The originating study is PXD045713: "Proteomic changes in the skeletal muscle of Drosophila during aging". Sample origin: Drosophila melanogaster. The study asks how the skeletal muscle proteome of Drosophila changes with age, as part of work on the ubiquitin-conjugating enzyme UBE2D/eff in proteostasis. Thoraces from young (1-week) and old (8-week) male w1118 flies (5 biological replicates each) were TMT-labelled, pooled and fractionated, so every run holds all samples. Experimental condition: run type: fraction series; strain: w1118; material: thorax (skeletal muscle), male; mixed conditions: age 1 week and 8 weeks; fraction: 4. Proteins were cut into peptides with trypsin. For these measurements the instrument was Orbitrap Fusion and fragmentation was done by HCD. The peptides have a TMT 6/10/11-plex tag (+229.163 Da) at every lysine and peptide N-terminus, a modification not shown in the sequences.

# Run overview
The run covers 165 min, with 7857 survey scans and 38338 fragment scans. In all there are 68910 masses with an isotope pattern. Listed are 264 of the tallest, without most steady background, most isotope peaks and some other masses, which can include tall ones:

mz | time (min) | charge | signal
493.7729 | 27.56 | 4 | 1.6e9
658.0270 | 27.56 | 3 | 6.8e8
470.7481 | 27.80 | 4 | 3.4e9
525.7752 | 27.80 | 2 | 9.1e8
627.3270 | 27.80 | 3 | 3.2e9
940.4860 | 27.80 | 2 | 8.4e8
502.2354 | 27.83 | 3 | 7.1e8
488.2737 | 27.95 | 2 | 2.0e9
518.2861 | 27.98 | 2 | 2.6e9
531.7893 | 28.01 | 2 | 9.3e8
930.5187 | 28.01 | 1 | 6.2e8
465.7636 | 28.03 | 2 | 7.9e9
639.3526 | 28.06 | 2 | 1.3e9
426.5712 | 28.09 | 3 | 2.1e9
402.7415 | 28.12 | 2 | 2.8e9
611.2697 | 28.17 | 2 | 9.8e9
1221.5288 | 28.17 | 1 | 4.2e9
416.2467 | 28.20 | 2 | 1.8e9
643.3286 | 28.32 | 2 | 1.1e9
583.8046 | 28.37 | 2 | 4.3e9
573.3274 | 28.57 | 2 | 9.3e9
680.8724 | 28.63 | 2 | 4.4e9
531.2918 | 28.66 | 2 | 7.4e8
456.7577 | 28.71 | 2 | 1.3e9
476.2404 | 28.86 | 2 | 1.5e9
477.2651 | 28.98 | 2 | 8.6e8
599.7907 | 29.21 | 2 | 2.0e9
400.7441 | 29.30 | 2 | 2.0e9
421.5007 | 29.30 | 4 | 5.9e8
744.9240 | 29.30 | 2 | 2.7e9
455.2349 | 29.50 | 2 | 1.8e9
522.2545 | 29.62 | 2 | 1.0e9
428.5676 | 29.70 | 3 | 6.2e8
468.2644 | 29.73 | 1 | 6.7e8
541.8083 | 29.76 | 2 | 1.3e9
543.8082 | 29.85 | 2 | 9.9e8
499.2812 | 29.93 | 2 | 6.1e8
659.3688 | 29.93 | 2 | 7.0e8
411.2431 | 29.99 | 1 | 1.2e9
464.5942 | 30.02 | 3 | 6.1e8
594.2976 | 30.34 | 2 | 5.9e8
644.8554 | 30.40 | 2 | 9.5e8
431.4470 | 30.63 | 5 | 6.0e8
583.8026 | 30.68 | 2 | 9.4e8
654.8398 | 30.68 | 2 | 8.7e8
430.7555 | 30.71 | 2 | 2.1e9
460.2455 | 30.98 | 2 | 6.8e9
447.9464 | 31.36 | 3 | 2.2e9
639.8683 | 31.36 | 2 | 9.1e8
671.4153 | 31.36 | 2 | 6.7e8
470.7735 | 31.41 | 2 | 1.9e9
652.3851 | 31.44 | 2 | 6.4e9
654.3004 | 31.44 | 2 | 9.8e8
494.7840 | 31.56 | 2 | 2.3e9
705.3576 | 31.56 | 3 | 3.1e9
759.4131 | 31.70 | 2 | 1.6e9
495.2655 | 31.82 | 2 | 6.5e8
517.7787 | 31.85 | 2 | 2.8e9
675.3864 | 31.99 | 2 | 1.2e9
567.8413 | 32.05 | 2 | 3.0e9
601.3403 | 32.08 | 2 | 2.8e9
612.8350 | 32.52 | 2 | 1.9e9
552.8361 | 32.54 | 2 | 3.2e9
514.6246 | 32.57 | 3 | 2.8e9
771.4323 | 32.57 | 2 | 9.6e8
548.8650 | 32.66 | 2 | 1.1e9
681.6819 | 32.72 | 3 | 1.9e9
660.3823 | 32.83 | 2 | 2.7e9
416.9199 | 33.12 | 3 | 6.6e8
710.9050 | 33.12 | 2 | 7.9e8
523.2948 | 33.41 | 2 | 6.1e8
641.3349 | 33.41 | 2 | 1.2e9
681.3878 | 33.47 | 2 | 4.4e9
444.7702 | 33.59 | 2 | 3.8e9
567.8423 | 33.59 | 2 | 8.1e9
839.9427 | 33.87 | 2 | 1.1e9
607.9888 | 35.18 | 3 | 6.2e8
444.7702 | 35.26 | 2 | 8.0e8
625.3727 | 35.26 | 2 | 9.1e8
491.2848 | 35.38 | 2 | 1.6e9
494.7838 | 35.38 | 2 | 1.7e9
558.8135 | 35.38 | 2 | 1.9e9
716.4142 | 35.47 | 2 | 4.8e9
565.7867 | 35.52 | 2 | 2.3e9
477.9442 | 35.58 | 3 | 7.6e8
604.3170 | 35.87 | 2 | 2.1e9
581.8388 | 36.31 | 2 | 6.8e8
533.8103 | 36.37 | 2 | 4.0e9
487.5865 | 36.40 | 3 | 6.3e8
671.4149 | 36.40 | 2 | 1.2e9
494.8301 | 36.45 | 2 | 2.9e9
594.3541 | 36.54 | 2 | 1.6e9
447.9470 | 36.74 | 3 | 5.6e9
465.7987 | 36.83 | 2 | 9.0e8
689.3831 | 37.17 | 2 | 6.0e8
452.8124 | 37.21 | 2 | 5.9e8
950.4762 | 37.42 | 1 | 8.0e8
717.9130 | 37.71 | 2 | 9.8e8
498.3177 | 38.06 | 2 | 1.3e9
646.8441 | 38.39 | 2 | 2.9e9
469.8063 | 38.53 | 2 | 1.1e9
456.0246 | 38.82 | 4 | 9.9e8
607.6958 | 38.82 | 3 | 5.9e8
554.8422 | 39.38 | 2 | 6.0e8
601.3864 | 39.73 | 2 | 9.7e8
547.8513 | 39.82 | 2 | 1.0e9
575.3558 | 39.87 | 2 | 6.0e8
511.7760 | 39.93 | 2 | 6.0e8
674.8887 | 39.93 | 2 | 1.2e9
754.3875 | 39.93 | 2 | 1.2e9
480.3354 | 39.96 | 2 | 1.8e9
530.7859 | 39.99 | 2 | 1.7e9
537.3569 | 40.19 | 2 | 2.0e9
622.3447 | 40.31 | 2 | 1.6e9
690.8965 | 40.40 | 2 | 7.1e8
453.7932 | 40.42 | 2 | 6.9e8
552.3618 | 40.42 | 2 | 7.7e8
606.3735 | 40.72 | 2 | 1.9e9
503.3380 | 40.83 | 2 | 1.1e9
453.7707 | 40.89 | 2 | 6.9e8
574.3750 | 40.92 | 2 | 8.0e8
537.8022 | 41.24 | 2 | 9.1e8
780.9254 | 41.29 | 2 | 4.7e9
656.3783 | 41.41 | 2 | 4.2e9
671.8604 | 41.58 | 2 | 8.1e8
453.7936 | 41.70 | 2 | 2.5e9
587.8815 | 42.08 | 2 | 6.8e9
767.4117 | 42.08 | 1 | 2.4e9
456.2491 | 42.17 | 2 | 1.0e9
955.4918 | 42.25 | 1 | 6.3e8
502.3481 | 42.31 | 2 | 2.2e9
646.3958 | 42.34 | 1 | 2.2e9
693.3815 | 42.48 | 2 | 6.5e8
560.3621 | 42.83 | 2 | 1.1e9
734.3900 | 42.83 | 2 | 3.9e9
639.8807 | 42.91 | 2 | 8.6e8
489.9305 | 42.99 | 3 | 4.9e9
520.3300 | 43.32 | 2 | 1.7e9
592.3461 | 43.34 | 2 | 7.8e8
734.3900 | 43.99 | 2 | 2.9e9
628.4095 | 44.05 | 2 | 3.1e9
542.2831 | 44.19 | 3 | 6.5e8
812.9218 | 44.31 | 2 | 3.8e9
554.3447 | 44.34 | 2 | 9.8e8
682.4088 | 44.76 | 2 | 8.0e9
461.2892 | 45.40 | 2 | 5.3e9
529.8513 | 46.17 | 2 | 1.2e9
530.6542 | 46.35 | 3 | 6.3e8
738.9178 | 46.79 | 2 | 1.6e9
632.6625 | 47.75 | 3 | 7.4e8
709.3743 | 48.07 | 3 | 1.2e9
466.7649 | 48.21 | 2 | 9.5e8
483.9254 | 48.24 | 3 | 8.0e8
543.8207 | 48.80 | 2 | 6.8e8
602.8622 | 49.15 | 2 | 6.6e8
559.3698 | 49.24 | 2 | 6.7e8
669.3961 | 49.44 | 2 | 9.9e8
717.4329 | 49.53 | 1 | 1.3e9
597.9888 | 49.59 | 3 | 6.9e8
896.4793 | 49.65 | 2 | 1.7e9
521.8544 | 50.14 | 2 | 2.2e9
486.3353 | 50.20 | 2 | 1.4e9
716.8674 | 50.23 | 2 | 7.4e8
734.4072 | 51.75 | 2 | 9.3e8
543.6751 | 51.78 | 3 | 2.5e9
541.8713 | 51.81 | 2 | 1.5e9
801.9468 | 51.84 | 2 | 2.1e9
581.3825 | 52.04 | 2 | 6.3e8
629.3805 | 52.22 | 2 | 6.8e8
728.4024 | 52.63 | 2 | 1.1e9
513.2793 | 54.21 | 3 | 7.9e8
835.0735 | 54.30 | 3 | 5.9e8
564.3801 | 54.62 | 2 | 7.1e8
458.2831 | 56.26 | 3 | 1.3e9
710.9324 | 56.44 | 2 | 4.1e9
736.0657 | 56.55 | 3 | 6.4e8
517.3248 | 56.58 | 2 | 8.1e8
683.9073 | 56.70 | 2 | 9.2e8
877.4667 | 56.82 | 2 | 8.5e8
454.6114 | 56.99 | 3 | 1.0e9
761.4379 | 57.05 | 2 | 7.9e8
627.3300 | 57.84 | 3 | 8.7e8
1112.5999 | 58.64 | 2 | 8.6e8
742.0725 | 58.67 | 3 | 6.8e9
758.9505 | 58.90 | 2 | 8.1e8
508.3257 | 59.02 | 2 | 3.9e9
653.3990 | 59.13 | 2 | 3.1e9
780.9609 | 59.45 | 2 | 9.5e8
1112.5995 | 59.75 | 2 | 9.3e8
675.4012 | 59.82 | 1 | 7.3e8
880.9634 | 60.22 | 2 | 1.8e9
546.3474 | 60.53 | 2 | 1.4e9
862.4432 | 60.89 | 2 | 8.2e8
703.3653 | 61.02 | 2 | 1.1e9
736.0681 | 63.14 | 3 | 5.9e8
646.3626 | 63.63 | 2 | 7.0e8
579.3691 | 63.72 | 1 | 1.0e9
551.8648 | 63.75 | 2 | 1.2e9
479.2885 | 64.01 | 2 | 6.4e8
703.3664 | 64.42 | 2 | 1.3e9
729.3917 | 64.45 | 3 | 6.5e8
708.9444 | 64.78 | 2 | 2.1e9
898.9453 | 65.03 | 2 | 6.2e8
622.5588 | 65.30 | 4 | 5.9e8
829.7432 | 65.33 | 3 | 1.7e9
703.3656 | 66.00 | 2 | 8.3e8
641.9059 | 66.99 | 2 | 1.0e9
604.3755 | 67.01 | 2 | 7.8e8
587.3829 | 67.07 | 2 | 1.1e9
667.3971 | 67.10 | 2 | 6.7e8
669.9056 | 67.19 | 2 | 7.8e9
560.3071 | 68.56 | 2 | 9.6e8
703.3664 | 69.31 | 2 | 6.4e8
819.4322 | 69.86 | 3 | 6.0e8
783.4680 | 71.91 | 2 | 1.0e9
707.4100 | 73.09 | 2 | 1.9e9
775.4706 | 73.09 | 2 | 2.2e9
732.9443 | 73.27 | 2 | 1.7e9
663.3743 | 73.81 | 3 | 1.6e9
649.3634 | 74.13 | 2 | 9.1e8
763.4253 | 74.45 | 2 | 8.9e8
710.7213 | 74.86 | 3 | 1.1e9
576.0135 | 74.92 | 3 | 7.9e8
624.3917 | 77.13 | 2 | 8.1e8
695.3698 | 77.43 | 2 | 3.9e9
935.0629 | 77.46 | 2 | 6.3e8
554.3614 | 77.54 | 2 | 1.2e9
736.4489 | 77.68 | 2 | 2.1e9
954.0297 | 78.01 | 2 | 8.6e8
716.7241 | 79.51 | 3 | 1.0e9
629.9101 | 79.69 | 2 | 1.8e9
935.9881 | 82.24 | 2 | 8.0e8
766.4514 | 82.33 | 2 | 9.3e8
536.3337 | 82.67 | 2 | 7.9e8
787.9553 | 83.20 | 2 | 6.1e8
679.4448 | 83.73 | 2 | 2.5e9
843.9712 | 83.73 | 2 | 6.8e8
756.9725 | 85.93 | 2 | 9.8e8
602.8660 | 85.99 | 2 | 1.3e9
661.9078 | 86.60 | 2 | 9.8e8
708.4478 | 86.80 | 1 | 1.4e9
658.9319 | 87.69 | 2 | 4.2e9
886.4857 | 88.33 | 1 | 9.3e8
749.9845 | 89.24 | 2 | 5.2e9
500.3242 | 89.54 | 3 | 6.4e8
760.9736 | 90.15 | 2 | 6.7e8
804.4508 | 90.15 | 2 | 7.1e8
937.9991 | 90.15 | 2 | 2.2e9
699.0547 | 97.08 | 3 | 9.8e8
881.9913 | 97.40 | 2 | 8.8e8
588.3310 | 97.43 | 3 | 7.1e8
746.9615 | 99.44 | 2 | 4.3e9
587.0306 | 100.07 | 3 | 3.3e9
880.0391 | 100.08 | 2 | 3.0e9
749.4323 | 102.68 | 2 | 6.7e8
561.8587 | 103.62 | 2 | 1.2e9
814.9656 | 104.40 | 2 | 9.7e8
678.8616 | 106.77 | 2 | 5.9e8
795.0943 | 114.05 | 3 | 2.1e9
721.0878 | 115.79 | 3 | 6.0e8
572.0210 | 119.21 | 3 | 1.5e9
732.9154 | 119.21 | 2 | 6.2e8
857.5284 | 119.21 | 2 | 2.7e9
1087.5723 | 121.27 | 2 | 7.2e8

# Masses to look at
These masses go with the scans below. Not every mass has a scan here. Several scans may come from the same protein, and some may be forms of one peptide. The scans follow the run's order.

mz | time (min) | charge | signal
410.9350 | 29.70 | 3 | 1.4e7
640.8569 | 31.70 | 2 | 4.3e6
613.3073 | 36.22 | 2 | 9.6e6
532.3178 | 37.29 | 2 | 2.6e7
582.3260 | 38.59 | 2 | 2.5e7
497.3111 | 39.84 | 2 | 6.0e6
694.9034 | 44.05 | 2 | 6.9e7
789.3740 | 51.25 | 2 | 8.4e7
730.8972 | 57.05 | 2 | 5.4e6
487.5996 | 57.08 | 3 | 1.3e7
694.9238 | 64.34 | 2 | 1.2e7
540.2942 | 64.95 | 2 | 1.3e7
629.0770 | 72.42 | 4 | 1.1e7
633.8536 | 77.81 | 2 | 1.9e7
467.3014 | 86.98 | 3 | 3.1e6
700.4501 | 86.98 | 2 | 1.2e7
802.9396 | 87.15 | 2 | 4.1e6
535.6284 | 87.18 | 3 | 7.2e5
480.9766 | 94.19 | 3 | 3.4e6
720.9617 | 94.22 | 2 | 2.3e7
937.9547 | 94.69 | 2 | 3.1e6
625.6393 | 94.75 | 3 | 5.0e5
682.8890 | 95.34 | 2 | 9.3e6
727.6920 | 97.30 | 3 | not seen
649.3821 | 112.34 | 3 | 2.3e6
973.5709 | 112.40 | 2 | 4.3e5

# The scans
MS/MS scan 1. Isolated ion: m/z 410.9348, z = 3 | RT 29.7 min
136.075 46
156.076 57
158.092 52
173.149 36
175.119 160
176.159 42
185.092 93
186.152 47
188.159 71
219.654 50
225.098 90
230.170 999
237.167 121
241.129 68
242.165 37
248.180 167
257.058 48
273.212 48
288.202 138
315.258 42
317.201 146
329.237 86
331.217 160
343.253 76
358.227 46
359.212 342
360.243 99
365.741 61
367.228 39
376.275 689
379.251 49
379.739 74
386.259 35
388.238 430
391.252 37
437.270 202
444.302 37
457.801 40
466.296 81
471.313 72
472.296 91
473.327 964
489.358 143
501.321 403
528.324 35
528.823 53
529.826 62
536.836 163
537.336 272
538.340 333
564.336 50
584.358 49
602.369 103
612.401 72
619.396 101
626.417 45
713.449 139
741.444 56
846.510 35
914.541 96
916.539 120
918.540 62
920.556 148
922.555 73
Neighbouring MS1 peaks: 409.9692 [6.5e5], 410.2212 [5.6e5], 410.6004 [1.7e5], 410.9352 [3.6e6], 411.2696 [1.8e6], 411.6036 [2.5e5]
Possible identities: {"SALTRPK": "firm, 99%"}
Peak annotations: 230.170: tag ion, 237.167: y2++, 317.201: b1+, 360.243: a2+, 365.741: y4++, 376.275: y1+, 379.739: b5++, 388.238: b2+, 457.801: y6++, 473.327: y2+, 501.321: b3+, 584.358: b4-H2O+, 602.369: b4+, 612.401: y3-NH3+, 713.449: y4-NH3+, 741.444: b5-NH3+

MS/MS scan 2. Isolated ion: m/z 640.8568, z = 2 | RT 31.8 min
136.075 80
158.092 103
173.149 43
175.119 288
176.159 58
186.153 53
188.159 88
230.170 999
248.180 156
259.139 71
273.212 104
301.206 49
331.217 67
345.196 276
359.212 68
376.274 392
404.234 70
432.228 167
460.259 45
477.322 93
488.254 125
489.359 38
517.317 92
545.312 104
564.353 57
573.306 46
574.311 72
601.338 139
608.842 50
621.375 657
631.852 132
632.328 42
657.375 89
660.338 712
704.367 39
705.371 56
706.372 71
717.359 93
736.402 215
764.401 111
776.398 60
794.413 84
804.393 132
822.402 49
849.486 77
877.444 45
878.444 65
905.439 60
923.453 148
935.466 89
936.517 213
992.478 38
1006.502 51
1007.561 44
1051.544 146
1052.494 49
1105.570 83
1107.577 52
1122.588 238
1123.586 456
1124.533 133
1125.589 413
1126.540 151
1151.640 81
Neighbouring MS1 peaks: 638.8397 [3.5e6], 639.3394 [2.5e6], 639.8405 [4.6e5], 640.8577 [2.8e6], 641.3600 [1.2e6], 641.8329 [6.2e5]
Possible identities: {"DSLDGSTK": "firm, 99%"}
Peak annotations: 230.170: tag ion, 345.196: b1+, 376.274: y1+, 404.234: a2+, 432.228: b2+, 477.322: y2+, 517.317: a3+, 545.312: b3+, 564.353: y3+, 621.375: y4+, 631.852: p-H2O++, 660.338: b4+, 717.359: b5+, 736.402: y5+, 776.398: a6+, 804.393: b6+, 849.486: y6+, 877.444: a7+, 905.439: b7+, 936.517: y7+

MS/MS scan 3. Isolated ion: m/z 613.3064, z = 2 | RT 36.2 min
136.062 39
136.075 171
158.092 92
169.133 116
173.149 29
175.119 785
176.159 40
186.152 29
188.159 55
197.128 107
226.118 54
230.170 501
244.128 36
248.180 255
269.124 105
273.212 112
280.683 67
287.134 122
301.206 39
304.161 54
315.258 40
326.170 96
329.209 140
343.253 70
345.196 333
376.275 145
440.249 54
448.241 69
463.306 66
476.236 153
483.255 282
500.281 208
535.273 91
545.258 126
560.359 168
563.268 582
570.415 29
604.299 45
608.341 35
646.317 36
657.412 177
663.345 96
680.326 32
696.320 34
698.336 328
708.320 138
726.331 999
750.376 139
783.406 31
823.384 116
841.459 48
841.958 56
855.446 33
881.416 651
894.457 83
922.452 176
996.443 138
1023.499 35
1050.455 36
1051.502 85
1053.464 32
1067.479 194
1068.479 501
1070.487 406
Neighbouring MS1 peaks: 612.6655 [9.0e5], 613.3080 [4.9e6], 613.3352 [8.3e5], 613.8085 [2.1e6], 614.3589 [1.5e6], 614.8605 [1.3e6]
Possible identities: {"DMSYPVER": "firm, 99%"}
Peak annotations: 136.075: imm. Y, 158.092: y1-NH3+, 169.133: internal PV-CO, 175.119: y1+, 197.128: internal PV, 230.170: tag ion, 287.134: y2-NH3+, 304.161: y2+, 326.170: internal PVE, 345.196: b1+, 448.241: a2+, 476.236: b2+, 483.255: y4-NH3+, 500.281: y4+, 535.273: a3+, 545.258: b3-H2O+, 563.268: b3+, 604.299: p-H2O++, 646.317: y5-NH3+, 663.345: y5+, 698.336: a4+, 708.320: b4-H2O+, 726.331: b4+, 750.376: y6+, 823.384: b5+, 881.416: y7+, 894.457: a6+, 922.452: b6+, 1023.499: a7+, 1051.502: b7+

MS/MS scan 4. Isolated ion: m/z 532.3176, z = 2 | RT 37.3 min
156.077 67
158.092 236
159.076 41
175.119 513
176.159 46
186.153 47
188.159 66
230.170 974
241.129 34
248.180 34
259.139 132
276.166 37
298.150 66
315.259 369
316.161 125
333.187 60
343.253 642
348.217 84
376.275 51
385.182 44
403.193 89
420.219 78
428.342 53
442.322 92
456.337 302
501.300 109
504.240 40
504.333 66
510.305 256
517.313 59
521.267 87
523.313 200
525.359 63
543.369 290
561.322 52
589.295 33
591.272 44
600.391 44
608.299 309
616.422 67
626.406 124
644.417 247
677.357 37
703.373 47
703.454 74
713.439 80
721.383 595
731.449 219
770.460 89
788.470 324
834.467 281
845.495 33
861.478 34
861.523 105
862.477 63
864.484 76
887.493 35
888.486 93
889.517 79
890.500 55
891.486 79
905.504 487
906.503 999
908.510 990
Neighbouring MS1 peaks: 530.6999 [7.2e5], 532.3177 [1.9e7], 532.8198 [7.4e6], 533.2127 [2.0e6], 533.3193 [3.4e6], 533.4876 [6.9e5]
Possible identities: {"LLSTSGTR": "firm, 99%"}
Peak annotations: 158.092: y1-NH3+, 159.076: internal GT, 175.119: y1+, 230.170: tag ion, 259.139: y2-NH3+, 276.166: y2+, 315.259: a1+, 316.161: y3-NH3+, 333.187: y3+, 343.253: b1+, 403.193: y4-NH3+, 420.219: y4+, 428.342: a2+, 456.337: b2+, 504.240: y5-NH3+, 521.267: y5+, 523.313: p-H2O++, 525.359: b3-H2O+, 543.369: b3+, 591.272: y6-NH3+, 608.299: y6+, 616.422: a4+, 626.406: b4-H2O+, 644.417: b4+, 703.373: y7-H2O+, 703.454: a5+, 713.439: b5-H2O+, 721.383: y7+, 731.449: b5+, 770.460: b6-H2O+, 788.470: b6+, 861.523: a7+, 889.517: b7+

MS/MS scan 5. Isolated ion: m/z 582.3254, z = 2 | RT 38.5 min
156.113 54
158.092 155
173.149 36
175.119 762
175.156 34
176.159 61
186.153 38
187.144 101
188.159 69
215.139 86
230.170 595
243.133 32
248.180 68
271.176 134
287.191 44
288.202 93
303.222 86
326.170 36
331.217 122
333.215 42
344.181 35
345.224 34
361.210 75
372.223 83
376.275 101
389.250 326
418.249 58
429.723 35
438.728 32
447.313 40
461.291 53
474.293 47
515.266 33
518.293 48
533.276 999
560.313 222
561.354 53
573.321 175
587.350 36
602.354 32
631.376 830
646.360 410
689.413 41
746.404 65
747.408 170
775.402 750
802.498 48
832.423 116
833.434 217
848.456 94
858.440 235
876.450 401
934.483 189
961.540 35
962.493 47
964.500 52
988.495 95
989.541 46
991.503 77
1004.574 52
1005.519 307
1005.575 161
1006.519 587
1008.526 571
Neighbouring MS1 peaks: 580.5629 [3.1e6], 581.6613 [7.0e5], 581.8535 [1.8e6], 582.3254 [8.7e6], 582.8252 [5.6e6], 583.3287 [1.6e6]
Possible identities: {"TSDLETLR": "firm, 99%"}
Peak annotations: 158.092: y1-NH3+, 175.119: y1+, 187.144: internal TL-CO, 215.139: internal TL, 230.170: tag ion, 243.133: internal LE, 271.176: y2-NH3+, 288.202: y2+, 303.222: a1+, 326.170: internal LET-H2O, 331.217: b1+, 344.181: internal LET, 372.223: y3-NH3+, 389.250: y3+, 418.249: b2+, 515.266: b3-H2O+, 518.293: y4+, 533.276: b3+, 573.321: p-H2O++, 631.376: y5+, 646.360: b4+, 746.404: y6+, 747.408: a5+, 775.402: b5+, 833.434: y7+, 848.456: a6+, 858.440: b6-H2O+, 876.450: b6+, 961.540: a7+, 989.541: b7+

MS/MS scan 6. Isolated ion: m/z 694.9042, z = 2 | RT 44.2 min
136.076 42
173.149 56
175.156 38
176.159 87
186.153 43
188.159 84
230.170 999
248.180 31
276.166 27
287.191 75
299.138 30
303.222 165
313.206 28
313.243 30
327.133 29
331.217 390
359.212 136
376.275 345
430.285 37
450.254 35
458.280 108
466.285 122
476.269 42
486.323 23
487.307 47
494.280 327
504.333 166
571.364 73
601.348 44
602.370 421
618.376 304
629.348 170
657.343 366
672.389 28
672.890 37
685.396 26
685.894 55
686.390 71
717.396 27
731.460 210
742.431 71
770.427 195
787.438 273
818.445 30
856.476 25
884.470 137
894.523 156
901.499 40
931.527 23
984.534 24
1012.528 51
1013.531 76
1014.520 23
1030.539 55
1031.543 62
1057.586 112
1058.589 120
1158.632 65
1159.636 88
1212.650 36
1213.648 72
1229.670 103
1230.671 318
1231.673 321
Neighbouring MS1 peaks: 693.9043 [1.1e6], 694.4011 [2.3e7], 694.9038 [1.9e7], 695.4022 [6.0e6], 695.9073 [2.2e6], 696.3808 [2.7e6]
Possible identities: {"TYYLNQK with an M+1 precursor": "good, 90%"}
Peak annotations: 136.076: imm. Y, 230.170: tag ion, 299.138: internal YY-CO, 303.222: a1+, 327.133: internal YY, 331.217: b1+, 376.275: y1+, 466.285: a2+, 476.269: b2-H2O+, 486.323: y2-H2O+, 487.307: y2-NH3+, 494.280: b2+, 504.333: y2+, 601.348: y3-NH3+, 618.376: y3+, 629.348: a3+, 657.343: b3+, 685.396: p-H2O++, 685.894: p-NH3++, 686.390: p-NH3++ iso1, 731.460: y4+, 742.431: a4+, 770.427: b4+, 856.476: a5+, 884.470: b5+, 894.523: y5+, 984.534: a6+, 1012.528: b6+, 1057.586: y6+, 1058.589: y6+ iso1
Looks chimeric with: EVLTDPEK (2+), giving 458.280: b2+, 571.364: b3+, 602.370: y3+, 717.396: y4+, 787.438: b5+, 818.445: y5+, 931.527: y6+, 1013.531: b7+

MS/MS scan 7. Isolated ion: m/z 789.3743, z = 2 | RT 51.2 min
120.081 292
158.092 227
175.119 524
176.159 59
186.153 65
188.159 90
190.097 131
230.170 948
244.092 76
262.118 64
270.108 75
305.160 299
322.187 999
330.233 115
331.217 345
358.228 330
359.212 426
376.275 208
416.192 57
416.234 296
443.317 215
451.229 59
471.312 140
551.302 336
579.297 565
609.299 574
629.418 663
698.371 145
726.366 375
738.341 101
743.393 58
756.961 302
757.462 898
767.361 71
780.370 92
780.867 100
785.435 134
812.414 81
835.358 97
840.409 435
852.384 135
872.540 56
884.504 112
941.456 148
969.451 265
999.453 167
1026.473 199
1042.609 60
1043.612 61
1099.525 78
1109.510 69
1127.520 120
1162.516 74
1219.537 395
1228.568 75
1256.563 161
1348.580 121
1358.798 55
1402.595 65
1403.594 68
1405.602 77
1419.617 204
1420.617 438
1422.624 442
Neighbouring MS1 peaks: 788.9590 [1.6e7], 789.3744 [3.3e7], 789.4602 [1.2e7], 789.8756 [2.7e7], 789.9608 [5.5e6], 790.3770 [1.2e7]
Possible identities: {"EGYFNEGTEFR": "firm, 99%"}
Peak annotations: 120.081: imm. F, 158.092: y1-NH3+, 175.119: y1+, 230.170: tag ion, 244.092: internal NE, 262.118: internal FN, 305.160: y2-NH3+, 322.187: y2+, 331.217: a1+, 359.212: b1+, 416.234: b2+, 451.229: y3+, 551.302: a3+, 579.297: b3+, 609.299: y5+, 698.371: a4+, 726.366: b4+, 738.341: y6+, 780.370: p-H2O++, 780.867: p-NH3++, 812.414: a5+, 835.358: y7-NH3+, 840.409: b5+, 852.384: y7+, 941.456: a6+, 969.451: b6+, 999.453: y8+, 1026.473: b7+, 1099.525: a8+, 1109.510: b8-H2O+, 1127.520: b8+, 1162.516: y9+, 1219.537: y10+, 1228.568: a9+, 1256.563: b9+

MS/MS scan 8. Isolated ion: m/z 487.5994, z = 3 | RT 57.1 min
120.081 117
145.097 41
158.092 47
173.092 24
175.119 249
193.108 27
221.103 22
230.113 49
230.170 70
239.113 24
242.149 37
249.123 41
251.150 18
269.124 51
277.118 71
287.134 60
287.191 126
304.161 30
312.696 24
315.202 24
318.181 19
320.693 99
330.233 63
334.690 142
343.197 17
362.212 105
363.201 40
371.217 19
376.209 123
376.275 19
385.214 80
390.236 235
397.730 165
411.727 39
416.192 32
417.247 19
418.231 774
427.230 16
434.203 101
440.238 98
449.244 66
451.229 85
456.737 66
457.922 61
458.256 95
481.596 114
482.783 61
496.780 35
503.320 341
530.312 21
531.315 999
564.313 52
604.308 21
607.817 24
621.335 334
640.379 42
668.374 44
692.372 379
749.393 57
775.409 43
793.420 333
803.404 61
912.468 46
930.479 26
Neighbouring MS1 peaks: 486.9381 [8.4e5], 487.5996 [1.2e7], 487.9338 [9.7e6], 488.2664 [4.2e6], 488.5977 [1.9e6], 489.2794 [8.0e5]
Possible identities: {"GMLHTAGLFER": "firm, 99%"}
Peak annotations: 120.081: imm. F, 145.097: internal TA-CO, 158.092: y1-NH3+, 173.092: internal TA, 175.119: y1+, 221.103: internal HT-H2O, 230.113: internal TAG, 230.170: tag ion, 239.113: internal HT, 242.149: internal AGL, 249.123: internal FE-CO, 251.150: internal LH, 277.118: internal FE, 287.134: y2-NH3+, 287.191: b1+, 304.161: y2+, 318.181: internal GLF, 334.690: b4++, 343.197: internal TAGL, 376.209: b5-H2O++, 385.214: b5++, 390.236: a2+, 411.727: b6-H2O++, 418.231: b2+, 434.203: y3-NH3+, 440.238: b7-H2O++, 449.244: b7++, 451.229: y3+, 456.737: y8-H2O++, 481.596: p-H2O+++, 496.780: b8-H2O++, 503.320: a3+, 531.315: b3+, 564.313: y4+, 604.308: y5-NH3+, 621.335: y5+, 640.379: a4+, 668.374: b4+, 692.372: y6+, 775.409: y7-H2O+, 793.420: y7+, 912.468: y8-H2O+, 930.479: y8+

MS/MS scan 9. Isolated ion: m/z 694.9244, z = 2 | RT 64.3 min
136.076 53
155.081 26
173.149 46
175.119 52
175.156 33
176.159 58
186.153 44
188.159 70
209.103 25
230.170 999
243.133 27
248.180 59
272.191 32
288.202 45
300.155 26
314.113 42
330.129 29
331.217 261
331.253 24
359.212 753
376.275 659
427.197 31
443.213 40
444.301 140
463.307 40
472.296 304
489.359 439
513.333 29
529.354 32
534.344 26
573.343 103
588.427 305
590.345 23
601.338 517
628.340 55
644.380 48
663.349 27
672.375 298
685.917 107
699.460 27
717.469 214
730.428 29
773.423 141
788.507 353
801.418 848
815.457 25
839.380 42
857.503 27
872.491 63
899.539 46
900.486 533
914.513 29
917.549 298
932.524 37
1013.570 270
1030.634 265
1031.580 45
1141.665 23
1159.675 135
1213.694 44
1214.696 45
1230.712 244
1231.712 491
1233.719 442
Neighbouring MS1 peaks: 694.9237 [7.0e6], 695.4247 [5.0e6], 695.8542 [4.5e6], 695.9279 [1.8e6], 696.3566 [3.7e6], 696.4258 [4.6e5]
Possible identities: {"EIEAEVLK": "firm, 99%"}
Peak annotations: 230.170: tag ion, 243.133: internal IE, 300.155: internal AEV, 330.129: internal EAE, 331.217: a1+, 359.212: b1+, 376.275: y1+, 443.213: internal IEAE, 444.301: a2+, 472.296: b2+, 489.359: y2+, 573.343: a3+, 588.427: y3+, 601.338: b3+, 644.380: a4+, 672.375: b4+, 685.917: p-H2O++, 699.460: y4-H2O+, 717.469: y4+, 773.423: a5+, 788.507: y5+, 801.418: b5+, 872.491: a6+, 899.539: y6-H2O+, 900.486: b6+, 917.549: y6+, 1013.570: b7+, 1030.634: y7+

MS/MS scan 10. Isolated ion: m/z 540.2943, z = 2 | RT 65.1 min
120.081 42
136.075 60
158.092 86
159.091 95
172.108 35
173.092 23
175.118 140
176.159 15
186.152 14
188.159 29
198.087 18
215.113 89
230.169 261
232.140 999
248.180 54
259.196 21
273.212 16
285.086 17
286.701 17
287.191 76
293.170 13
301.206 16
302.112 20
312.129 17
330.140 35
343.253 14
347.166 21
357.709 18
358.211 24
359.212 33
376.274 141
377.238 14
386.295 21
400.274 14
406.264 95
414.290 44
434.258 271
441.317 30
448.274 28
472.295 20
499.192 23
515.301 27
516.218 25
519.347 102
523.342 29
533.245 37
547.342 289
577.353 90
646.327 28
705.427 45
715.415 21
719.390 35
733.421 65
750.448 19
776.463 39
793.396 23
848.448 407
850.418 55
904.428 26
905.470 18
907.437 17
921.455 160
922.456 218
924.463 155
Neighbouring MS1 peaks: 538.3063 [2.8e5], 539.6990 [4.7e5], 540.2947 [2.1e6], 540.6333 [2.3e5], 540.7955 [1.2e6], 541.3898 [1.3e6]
Possible identities: {"GFIWDGR": "firm, 99%"}
Peak annotations: 120.081: imm. F, 158.092: y1-NH3+, 159.091: imm. W, 175.118: y1+, 215.113: y2-NH3+, 230.169: tag ion, 232.140: y2+, 259.196: a1+, 287.191: b1+, 302.112: internal WD, 330.140: y3-NH3+, 347.166: y3+, 406.264: a2+, 434.258: b2+, 516.218: y4-NH3+, 519.347: a3+, 533.245: y4+, 547.342: b3+, 646.327: y5+, 705.427: a4+, 715.415: b4-H2O+, 733.421: b4+, 793.396: y6+, 848.448: b5+, 905.470: b6+

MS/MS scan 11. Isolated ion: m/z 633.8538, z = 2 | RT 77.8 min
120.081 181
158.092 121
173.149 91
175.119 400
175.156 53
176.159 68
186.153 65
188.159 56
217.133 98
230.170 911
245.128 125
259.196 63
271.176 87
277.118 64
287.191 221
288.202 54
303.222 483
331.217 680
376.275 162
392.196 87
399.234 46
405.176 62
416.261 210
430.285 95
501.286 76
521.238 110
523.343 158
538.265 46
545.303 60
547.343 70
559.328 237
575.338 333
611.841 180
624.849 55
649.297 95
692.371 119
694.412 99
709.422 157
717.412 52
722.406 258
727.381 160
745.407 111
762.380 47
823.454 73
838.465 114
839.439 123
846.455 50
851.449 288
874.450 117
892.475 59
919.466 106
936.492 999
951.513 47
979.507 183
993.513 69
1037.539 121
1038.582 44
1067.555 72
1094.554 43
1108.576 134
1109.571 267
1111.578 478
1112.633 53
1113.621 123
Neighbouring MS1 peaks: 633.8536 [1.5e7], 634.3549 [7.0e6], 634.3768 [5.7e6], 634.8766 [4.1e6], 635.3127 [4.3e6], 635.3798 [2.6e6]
Possible identities: {"TPFFEQLR": "firm, 99%"}
Peak annotations: 120.081: imm. F, 158.092: y1-NH3+, 175.119: y1+, 217.133: internal PF-CO, 230.170: tag ion, 245.128: internal PF, 271.176: y2-NH3+, 277.118: internal FE, 288.202: y2+, 303.222: a1+, 331.217: b1+, 392.196: internal PFF, 399.234: y3-NH3+, 405.176: internal FEQ, 416.261: y3+, 521.238: internal PFFE, 545.303: y4+, 547.343: a3+, 575.338: b3+, 624.849: p-H2O++, 649.297: internal PFFEQ, 692.371: y5+, 694.412: a4+, 722.406: b4+, 762.380: internal PFFEQL, 823.454: a5+, 839.439: y6+, 851.449: b5+, 919.466: y7-NH3+, 936.492: y7+, 951.513: a6+, 979.507: b6+

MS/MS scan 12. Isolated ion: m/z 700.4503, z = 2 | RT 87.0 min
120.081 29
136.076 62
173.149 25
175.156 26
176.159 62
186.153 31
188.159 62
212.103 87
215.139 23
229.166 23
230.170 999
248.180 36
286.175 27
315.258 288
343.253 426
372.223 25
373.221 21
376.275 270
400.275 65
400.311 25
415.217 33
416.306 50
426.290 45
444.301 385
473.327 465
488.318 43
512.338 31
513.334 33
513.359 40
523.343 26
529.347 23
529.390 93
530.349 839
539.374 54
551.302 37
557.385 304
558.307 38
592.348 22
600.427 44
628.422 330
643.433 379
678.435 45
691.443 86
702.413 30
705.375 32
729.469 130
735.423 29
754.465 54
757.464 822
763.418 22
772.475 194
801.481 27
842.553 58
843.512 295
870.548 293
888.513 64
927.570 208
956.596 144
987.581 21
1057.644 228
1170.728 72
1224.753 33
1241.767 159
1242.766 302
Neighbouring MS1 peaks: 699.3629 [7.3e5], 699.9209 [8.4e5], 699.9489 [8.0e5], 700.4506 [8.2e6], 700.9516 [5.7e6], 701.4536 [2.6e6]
Possible identities: {"LTLAEIGPK": "firm, 99%"}
Peak annotations: 215.139: internal TL, 230.170: tag ion, 286.175: internal TLA, 315.258: a1+, 343.253: b1+, 376.275: y1+, 415.217: internal TLAE, 416.306: a2+, 426.290: b2-H2O+, 444.301: b2+, 473.327: y2+, 512.338: y3-H2O+, 529.390: a3+, 530.349: y3+, 539.374: b3-H2O+, 557.385: b3+, 600.427: a4+, 628.422: b4+, 643.433: y4+, 691.443: p-H2O++, 729.469: a5+, 754.465: y5-H2O+, 757.464: b5+, 772.475: y5+, 842.553: a6+, 843.512: y6+, 870.548: b6+, 927.570: b7+, 956.596: y7+, 1057.644: y8+

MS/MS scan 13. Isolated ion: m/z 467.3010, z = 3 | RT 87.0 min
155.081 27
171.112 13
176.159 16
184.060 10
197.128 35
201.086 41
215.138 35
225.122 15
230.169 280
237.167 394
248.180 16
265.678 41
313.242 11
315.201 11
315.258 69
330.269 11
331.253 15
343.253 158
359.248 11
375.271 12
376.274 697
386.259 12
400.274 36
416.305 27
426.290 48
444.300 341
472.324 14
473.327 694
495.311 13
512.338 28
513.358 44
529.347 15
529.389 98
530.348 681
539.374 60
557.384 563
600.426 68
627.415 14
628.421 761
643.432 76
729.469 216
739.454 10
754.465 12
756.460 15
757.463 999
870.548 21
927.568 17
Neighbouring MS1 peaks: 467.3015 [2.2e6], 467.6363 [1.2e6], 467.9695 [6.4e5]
The same neutral mass as scan 12, at another charge and at about the same time. Shared peaks include scan 12's b4+, b5+, b6+, b7+, y1+, y2+, y3+ and y4+.
Possible identities: {"LTLAEIGPK": "firm, 99%"}
Peak annotations: 155.081: internal GP, 171.112: internal IG, 197.128: internal TL-H2O, 201.086: internal AE, 215.138: internal TL, 230.169: tag ion, 237.167: y2++, 265.678: y3++, 315.258: a1+, 343.253: b1+, 359.248: y1-NH3+, 376.274: y1+, 416.305: a2+, 426.290: b2-H2O+, 444.300: b2+, 473.327: y2+, 512.338: y3-H2O+, 529.389: a3+, 530.348: y3+, 539.374: b3-H2O+, 557.384: b3+, 600.426: a4+, 628.421: b4+, 643.432: y4+, 729.469: a5+, 739.454: b5-H2O+, 754.465: y5-H2O+, 757.463: b5+, 870.548: b6+, 927.568: b7+

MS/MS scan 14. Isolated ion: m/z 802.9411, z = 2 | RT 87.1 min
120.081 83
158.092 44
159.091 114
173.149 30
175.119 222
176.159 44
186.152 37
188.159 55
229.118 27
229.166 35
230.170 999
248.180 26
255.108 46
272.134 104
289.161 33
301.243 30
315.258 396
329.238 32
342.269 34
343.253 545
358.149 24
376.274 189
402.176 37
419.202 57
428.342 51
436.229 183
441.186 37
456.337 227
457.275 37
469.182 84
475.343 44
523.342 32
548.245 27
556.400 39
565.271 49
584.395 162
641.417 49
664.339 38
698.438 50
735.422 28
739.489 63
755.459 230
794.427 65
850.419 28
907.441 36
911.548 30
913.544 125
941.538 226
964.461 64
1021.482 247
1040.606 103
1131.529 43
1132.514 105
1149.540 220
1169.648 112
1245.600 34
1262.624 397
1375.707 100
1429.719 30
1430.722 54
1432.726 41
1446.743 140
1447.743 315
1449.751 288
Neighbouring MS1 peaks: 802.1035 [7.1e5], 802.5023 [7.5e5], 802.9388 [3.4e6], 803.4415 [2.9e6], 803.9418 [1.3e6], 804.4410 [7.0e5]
Possible identities: {"IIQGGGWVEFNR": "firm, 99%"}
Peak annotations: 120.081: imm. F, 158.092: y1-NH3+, 159.091: imm. W, 175.119: y1+, 229.118: internal VE, 230.170: tag ion, 272.134: y2-NH3+, 289.161: y2+, 315.258: a1+, 343.253: b1+, 358.149: internal GGGW, 419.202: y3-NH3+, 428.342: a2+, 436.229: y3+, 456.337: b2+, 548.245: y4-NH3+, 556.400: a3+, 565.271: y4+, 584.395: b3+, 641.417: b4+, 664.339: y5+, 698.438: b5+, 755.459: b6+, 794.427: p-NH3++, 850.419: y6+, 907.441: y7+, 913.544: a7+, 941.538: b7+, 964.461: y8+, 1021.482: y9+, 1040.606: b8+, 1131.529: y10-H2O+, 1132.514: y10-NH3+, 1149.540: y10+, 1169.648: b9+, 1245.600: y11-NH3+, 1262.624: y11+

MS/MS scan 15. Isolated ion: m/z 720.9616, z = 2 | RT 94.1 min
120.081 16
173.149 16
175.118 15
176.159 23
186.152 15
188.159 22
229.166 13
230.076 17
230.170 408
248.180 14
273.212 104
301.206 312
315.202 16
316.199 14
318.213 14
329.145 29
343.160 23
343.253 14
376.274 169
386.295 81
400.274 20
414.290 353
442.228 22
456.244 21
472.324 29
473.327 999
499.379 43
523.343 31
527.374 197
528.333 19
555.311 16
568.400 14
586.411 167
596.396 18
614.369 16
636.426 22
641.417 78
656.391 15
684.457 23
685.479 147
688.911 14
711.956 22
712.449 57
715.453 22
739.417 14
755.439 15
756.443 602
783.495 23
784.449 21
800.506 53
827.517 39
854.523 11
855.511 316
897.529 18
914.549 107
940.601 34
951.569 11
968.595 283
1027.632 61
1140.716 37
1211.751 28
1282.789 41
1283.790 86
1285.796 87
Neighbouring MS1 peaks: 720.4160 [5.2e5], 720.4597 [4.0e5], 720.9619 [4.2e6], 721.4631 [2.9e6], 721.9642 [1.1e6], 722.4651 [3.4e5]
Possible identities: {"ALINDVLPK": "firm, 99%"}
Peak annotations: 230.076: internal ND, 230.170: tag ion, 273.212: a1+, 301.206: b1+, 329.145: internal NDV, 343.160: internal IND, 376.274: y1+, 386.295: a2+, 414.290: b2+, 442.228: internal INDV, 456.244: internal LIND, 473.327: y2+, 499.379: a3+, 527.374: b3+, 568.400: y3-H2O+, 586.411: y3+, 641.417: b4+, 685.479: y4+, 711.956: p-H2O++, 712.449: p-NH3++, 739.417: b5-NH3+, 756.443: b5+, 800.506: y5+, 827.517: a6+, 855.511: b6+, 897.529: y6-NH3+, 914.549: y6+, 940.601: a7+, 951.569: b7-NH3+, 968.595: b7+, 1027.632: y7+, 1140.716: y8+

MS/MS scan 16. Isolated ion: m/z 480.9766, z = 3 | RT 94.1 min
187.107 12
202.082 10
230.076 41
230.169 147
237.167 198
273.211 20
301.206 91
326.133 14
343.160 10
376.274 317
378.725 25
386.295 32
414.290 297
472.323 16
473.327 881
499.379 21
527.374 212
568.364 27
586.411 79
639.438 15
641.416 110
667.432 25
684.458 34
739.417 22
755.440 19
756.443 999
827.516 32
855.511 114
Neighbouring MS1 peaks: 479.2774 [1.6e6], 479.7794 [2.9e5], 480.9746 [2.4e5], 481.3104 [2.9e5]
Same neutral mass as scan 15, in a different charge state and at about the same time. Recurring here: that scan's b2+, b3+, b4+, b5+, b6+, y1+, y2+ and y3+.
Possible identities: {"ALINDVLPK": "firm, 99%"}
Peak annotations: 202.082: internal ND-CO, 230.076: internal ND, 230.169: tag ion, 237.167: y2++, 273.211: a1+, 301.206: b1+, 343.160: internal IND, 376.274: y1+, 386.295: a2+, 414.290: b2+, 473.327: y2+, 499.379: a3+, 527.374: b3+, 586.411: y3+, 641.416: b4+, 739.417: b5-NH3+, 756.443: b5+, 827.516: a6+, 855.511: b6+

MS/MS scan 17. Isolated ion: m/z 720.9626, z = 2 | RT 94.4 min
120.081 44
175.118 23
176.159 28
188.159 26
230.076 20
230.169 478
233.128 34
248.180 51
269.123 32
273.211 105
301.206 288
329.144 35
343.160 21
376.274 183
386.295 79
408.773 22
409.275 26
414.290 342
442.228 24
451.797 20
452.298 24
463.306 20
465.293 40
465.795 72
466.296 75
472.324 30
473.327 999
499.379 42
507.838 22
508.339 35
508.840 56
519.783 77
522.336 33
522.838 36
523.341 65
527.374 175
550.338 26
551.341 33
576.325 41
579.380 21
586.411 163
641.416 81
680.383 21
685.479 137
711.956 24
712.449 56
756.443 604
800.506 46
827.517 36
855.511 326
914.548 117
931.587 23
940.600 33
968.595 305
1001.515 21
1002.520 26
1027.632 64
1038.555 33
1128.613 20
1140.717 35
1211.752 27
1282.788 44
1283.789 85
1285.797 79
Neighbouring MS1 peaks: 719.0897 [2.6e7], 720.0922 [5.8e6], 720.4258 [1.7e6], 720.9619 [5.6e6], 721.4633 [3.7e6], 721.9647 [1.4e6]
Same precursor as scan 15 and at about the same time. Recurring here: scan 15's y1+, y2+, y3+, y4+, y5+, y6+, y7+ and y8+.
Possible identities: {"ALINDVLPK": "firm, 99%"}
Peak annotations: 230.076: internal ND, 230.169: tag ion, 273.211: a1+, 301.206: b1+, 329.144: internal NDV, 343.160: internal IND, 376.274: y1+, 386.295: a2+, 414.290: b2+, 442.228: internal INDV, 473.327: y2+, 499.379: a3+, 527.374: b3+, 586.411: y3+, 641.416: b4+, 685.479: y4+, 711.956: p-H2O++, 712.449: p-NH3++, 756.443: b5+, 800.506: y5+, 827.517: a6+, 855.511: b6+, 914.548: y6+, 940.600: a7+, 968.595: b7+, 1027.632: y7+, 1140.717: y8+

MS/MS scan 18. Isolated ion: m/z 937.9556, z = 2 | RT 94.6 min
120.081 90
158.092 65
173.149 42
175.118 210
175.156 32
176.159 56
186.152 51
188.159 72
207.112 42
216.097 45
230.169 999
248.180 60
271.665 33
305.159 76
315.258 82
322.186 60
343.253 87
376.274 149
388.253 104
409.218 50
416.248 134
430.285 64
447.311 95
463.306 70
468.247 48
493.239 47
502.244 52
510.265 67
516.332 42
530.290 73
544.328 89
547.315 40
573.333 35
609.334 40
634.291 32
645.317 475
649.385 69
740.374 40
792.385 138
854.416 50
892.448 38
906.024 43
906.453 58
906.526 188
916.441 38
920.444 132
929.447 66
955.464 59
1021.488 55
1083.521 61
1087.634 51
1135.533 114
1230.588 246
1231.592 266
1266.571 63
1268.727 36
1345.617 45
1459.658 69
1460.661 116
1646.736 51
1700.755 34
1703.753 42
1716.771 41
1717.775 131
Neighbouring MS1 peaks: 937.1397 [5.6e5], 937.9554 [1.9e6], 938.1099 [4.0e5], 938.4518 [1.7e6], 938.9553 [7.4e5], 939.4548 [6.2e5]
Possible identities: {"WNDFQTNMVTSFR": "firm, 99%"}
Peak annotations: 120.081: imm. F, 158.092: y1-NH3+, 175.118: y1+, 216.097: internal TN, 230.169: tag ion, 305.159: y2-NH3+, 322.186: y2+, 388.253: a1+, 409.218: y3+, 416.248: b1+, 493.239: y4-NH3+, 510.265: y4+, 530.290: b2+, 609.334: y5+, 645.317: b3+, 740.374: y6+, 792.385: b4+, 854.416: y7+, 892.448: a5+, 920.444: b5+, 929.447: p-NH3++, 955.464: y8+, 1021.488: b6+, 1083.521: y9+, 1135.533: b7+, 1230.588: y10+, 1231.592: y10+ iso1, 1266.571: b8+, 1345.617: y11+, 1459.658: y12+, 1460.661: y12+ iso1

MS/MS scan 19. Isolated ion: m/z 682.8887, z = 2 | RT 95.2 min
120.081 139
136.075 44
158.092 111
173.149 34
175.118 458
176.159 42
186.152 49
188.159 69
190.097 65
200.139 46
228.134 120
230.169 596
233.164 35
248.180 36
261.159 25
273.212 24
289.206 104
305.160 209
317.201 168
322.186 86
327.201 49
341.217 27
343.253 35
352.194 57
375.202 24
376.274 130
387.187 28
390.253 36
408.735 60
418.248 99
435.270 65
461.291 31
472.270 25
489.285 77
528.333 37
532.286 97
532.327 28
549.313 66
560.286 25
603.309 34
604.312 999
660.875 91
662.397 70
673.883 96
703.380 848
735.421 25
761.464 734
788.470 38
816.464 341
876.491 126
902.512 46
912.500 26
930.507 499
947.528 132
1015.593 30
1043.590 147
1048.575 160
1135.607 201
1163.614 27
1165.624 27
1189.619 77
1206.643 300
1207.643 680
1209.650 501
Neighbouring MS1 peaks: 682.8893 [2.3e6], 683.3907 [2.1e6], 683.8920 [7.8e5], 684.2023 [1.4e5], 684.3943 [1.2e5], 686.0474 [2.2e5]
Possible identities: {"STADVINLFR": "firm, 99%"}
Peak annotations: 120.081: imm. F, 158.092: y1-NH3+, 175.118: y1+, 200.139: internal IN-CO, 228.134: internal IN, 230.169: tag ion, 233.164: internal LF-CO, 261.159: internal LF, 289.206: a1+, 305.160: y2-NH3+, 317.201: b1+, 322.186: y2+, 327.201: internal VIN, 341.217: internal INL, 375.202: internal NLF, 387.187: internal TADV, 390.253: a2+, 418.248: b2+, 435.270: y3+, 461.291: a3+, 489.285: b3+, 532.286: y4-NH3+, 549.313: y4+, 604.312: b4+, 662.397: y5+, 673.883: p-H2O++, 703.380: b5+, 761.464: y6+, 788.470: a6+, 816.464: b6+, 876.491: y7+, 902.512: a7+, 912.500: b7-H2O+, 930.507: b7+, 947.528: y8+, 1015.593: a8+, 1043.590: b8+, 1048.575: y9+

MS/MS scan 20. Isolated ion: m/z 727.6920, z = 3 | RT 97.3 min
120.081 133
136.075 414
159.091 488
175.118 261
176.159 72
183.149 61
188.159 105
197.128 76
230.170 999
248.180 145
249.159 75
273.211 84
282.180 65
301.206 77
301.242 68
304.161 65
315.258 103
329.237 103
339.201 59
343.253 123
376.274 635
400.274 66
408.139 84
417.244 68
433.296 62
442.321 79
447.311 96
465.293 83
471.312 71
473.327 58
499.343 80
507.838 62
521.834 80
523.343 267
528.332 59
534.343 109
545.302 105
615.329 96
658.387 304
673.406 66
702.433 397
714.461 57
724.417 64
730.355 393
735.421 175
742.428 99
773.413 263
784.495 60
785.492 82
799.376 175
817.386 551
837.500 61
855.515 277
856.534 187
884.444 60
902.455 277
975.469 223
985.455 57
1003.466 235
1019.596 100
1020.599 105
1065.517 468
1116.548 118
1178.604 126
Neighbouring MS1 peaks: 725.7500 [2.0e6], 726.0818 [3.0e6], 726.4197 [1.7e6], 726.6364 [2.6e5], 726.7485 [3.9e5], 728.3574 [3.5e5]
Possible identities: {"VNGDDSWLYEDIQLER": "firm, 99%"}
Peak annotations: 136.075: imm. Y, 159.091: imm. W, 175.118: y1+, 230.170: tag ion, 301.242: a1+, 304.161: y2+, 329.237: b1+, 408.139: internal YED, 417.244: y3+, 545.302: y4+, 615.329: b4+, 658.387: y5+, 730.355: b5+, 773.413: y6+, 799.376: b6-H2O+, 817.386: b6+, 884.444: y7-H2O+, 902.455: y7+, 975.469: a7+, 985.455: b7-H2O+, 1003.466: b7+, 1065.517: y8+, 1116.548: b8+, 1178.604: y9+

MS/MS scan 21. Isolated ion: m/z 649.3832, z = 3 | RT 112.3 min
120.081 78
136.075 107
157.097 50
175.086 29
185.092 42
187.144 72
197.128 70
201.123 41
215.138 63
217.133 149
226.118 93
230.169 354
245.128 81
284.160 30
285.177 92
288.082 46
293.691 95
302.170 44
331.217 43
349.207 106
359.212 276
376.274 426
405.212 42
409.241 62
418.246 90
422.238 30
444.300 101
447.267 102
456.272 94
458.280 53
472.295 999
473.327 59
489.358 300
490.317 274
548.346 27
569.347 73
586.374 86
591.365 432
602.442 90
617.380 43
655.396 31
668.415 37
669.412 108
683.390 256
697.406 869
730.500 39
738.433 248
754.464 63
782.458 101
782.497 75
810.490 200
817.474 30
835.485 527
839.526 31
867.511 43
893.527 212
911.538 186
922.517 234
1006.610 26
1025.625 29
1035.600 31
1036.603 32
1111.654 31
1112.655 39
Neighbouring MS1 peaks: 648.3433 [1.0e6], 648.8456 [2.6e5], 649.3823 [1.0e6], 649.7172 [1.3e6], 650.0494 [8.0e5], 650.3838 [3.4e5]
Possible identities: {"ELPQITISPFTNK": "firm, 99%"}
Peak annotations: 120.081: imm. F, 157.097: internal SP-CO, 185.092: internal SP, 187.144: internal IT-CO, 197.128: internal IT-H2O, 201.123: internal IS, 215.138: internal IT, 217.133: internal PF-CO, 226.118: internal PQ, 230.169: tag ion, 245.128: internal PF, 284.160: internal TIS-H2O, 302.170: internal TIS, 331.217: a1+, 359.212: b1+, 376.274: y1+, 409.241: y5-H2O++, 418.246: y5++, 444.300: a2+, 472.295: b2+, 490.317: y2+, 569.347: b3+, 591.365: y3+, 669.412: a4+, 697.406: b4+, 738.433: y4+, 782.497: a5+, 810.490: b5+, 817.474: y5-H2O+, 835.485: y5+, 893.527: b6-H2O+, 911.538: b6+, 922.517: y6+, 1006.610: b7-H2O+, 1035.600: y7+, 1036.603: y7+ iso1, 1111.654: b8+, 1112.655: b8+ iso1

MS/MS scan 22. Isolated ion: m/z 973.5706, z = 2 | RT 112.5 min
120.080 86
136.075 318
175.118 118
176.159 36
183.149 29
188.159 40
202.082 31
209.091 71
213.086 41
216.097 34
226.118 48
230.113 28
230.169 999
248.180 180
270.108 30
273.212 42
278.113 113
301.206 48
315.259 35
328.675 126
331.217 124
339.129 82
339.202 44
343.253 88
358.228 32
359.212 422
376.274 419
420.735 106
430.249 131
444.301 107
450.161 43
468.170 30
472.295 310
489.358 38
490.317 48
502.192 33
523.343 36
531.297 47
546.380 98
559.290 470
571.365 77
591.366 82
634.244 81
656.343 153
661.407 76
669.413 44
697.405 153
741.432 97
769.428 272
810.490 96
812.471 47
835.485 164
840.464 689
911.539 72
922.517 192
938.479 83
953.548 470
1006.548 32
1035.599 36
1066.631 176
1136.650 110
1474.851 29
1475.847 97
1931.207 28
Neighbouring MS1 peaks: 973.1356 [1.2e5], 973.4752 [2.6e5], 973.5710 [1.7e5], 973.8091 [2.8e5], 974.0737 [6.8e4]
Same neutral mass as scan 21, in a different charge state and at about the same time. Recurring here: that scan's b5+, b6+, y1+, y2+, y3+, y5+, y6+ and y7+.
Possible identities: {"ELPQITISPFTNK": "firm, 99%"}
Peak annotations: 120.080: imm. F, 230.169: tag ion, 331.217: a1+, 339.202: internal LPQ, 359.212: b1+, 376.274: y1+, 444.301: a2+, 472.295: b2+, 490.317: y2+, 591.366: y3+, 669.413: a4+, 697.405: b4+, 810.490: b5+, 835.485: y5+, 911.539: b6+, 922.517: y6+, 1035.599: y7+, 1136.650: y8+, 1474.851: y11+

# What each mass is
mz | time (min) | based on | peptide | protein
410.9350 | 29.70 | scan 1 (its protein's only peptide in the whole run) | SALTRPK | Asap (rests on one peptide)
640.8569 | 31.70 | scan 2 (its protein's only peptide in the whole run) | DSLDGSTK | Patj (rests on one peptide)
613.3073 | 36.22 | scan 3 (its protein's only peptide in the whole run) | DMSYPVER | Decay (rests on one peptide)
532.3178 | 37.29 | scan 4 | LLSTSGTR | mRRF2
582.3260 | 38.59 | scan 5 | TSDLETLR | Sarm
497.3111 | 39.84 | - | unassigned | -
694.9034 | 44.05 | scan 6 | TYYLNQK with an M+1 precursor | Gp93
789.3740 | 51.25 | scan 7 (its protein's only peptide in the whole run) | EGYFNEGTEFR | Fas3 (rests on one peptide)
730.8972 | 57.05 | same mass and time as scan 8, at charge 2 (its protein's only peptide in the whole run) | GMLHTAGLFER | LD05247p (Q7K2E1) (rests on one peptide)
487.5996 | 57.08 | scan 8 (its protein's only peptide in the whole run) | GMLHTAGLFER | LD05247p (Q7K2E1) (rests on one peptide)
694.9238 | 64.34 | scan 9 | EIEAEVLK | Sarm
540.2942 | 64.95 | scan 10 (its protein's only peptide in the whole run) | GFIWDGR | RE13953p (Q8SZ82) (rests on one peptide)
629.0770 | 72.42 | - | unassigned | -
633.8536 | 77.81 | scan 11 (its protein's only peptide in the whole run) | TPFFEQLR | plx (rests on one peptide)
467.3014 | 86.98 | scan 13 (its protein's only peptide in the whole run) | LTLAEIGPK | tok (rests on one peptide)
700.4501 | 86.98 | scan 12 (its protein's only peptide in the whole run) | LTLAEIGPK | tok (rests on one peptide)
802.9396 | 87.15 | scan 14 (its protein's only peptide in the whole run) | IIQGGGWVEFNR | protein-serine/threonine phosphatase (Q9VZS1) (rests on one peptide)
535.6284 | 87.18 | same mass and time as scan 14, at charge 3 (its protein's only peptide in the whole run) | IIQGGGWVEFNR | protein-serine/threonine phosphatase (Q9VZS1) (rests on one peptide)
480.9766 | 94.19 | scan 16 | ALINDVLPK | mRRF2
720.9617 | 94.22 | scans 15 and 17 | ALINDVLPK | mRRF2
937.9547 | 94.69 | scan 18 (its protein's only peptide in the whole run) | WNDFQTNMVTSFR | lolal (rests on one peptide)
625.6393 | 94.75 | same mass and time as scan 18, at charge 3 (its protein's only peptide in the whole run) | WNDFQTNMVTSFR | lolal (rests on one peptide)
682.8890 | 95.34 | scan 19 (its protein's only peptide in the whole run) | STADVINLFR | Mnn1 (rests on one peptide)
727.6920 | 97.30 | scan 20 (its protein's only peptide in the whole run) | VNGDDSWLYEDIQLER | dlg1 (rests on one peptide)
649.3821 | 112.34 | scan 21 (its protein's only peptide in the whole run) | ELPQITISPFTNK | Ae2 (rests on one peptide)
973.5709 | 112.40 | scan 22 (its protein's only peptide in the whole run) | ELPQITISPFTNK | Ae2 (rests on one peptide)

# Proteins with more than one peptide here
- Scans 4, 15, 16 and 17: 2 peptides of Ribosome-releasing factor 2, mitochondrial (mRRF2, Q9VCX4). These scans cover residues 637-644 and 673-681 of its 740 residues.
- Scans 5 and 9: 2 peptides of NAD(+) hydrolase sarm1 (Sarm, Q6IDD9). These scans cover residues 500-507 and 564-571 of its 1360 residues.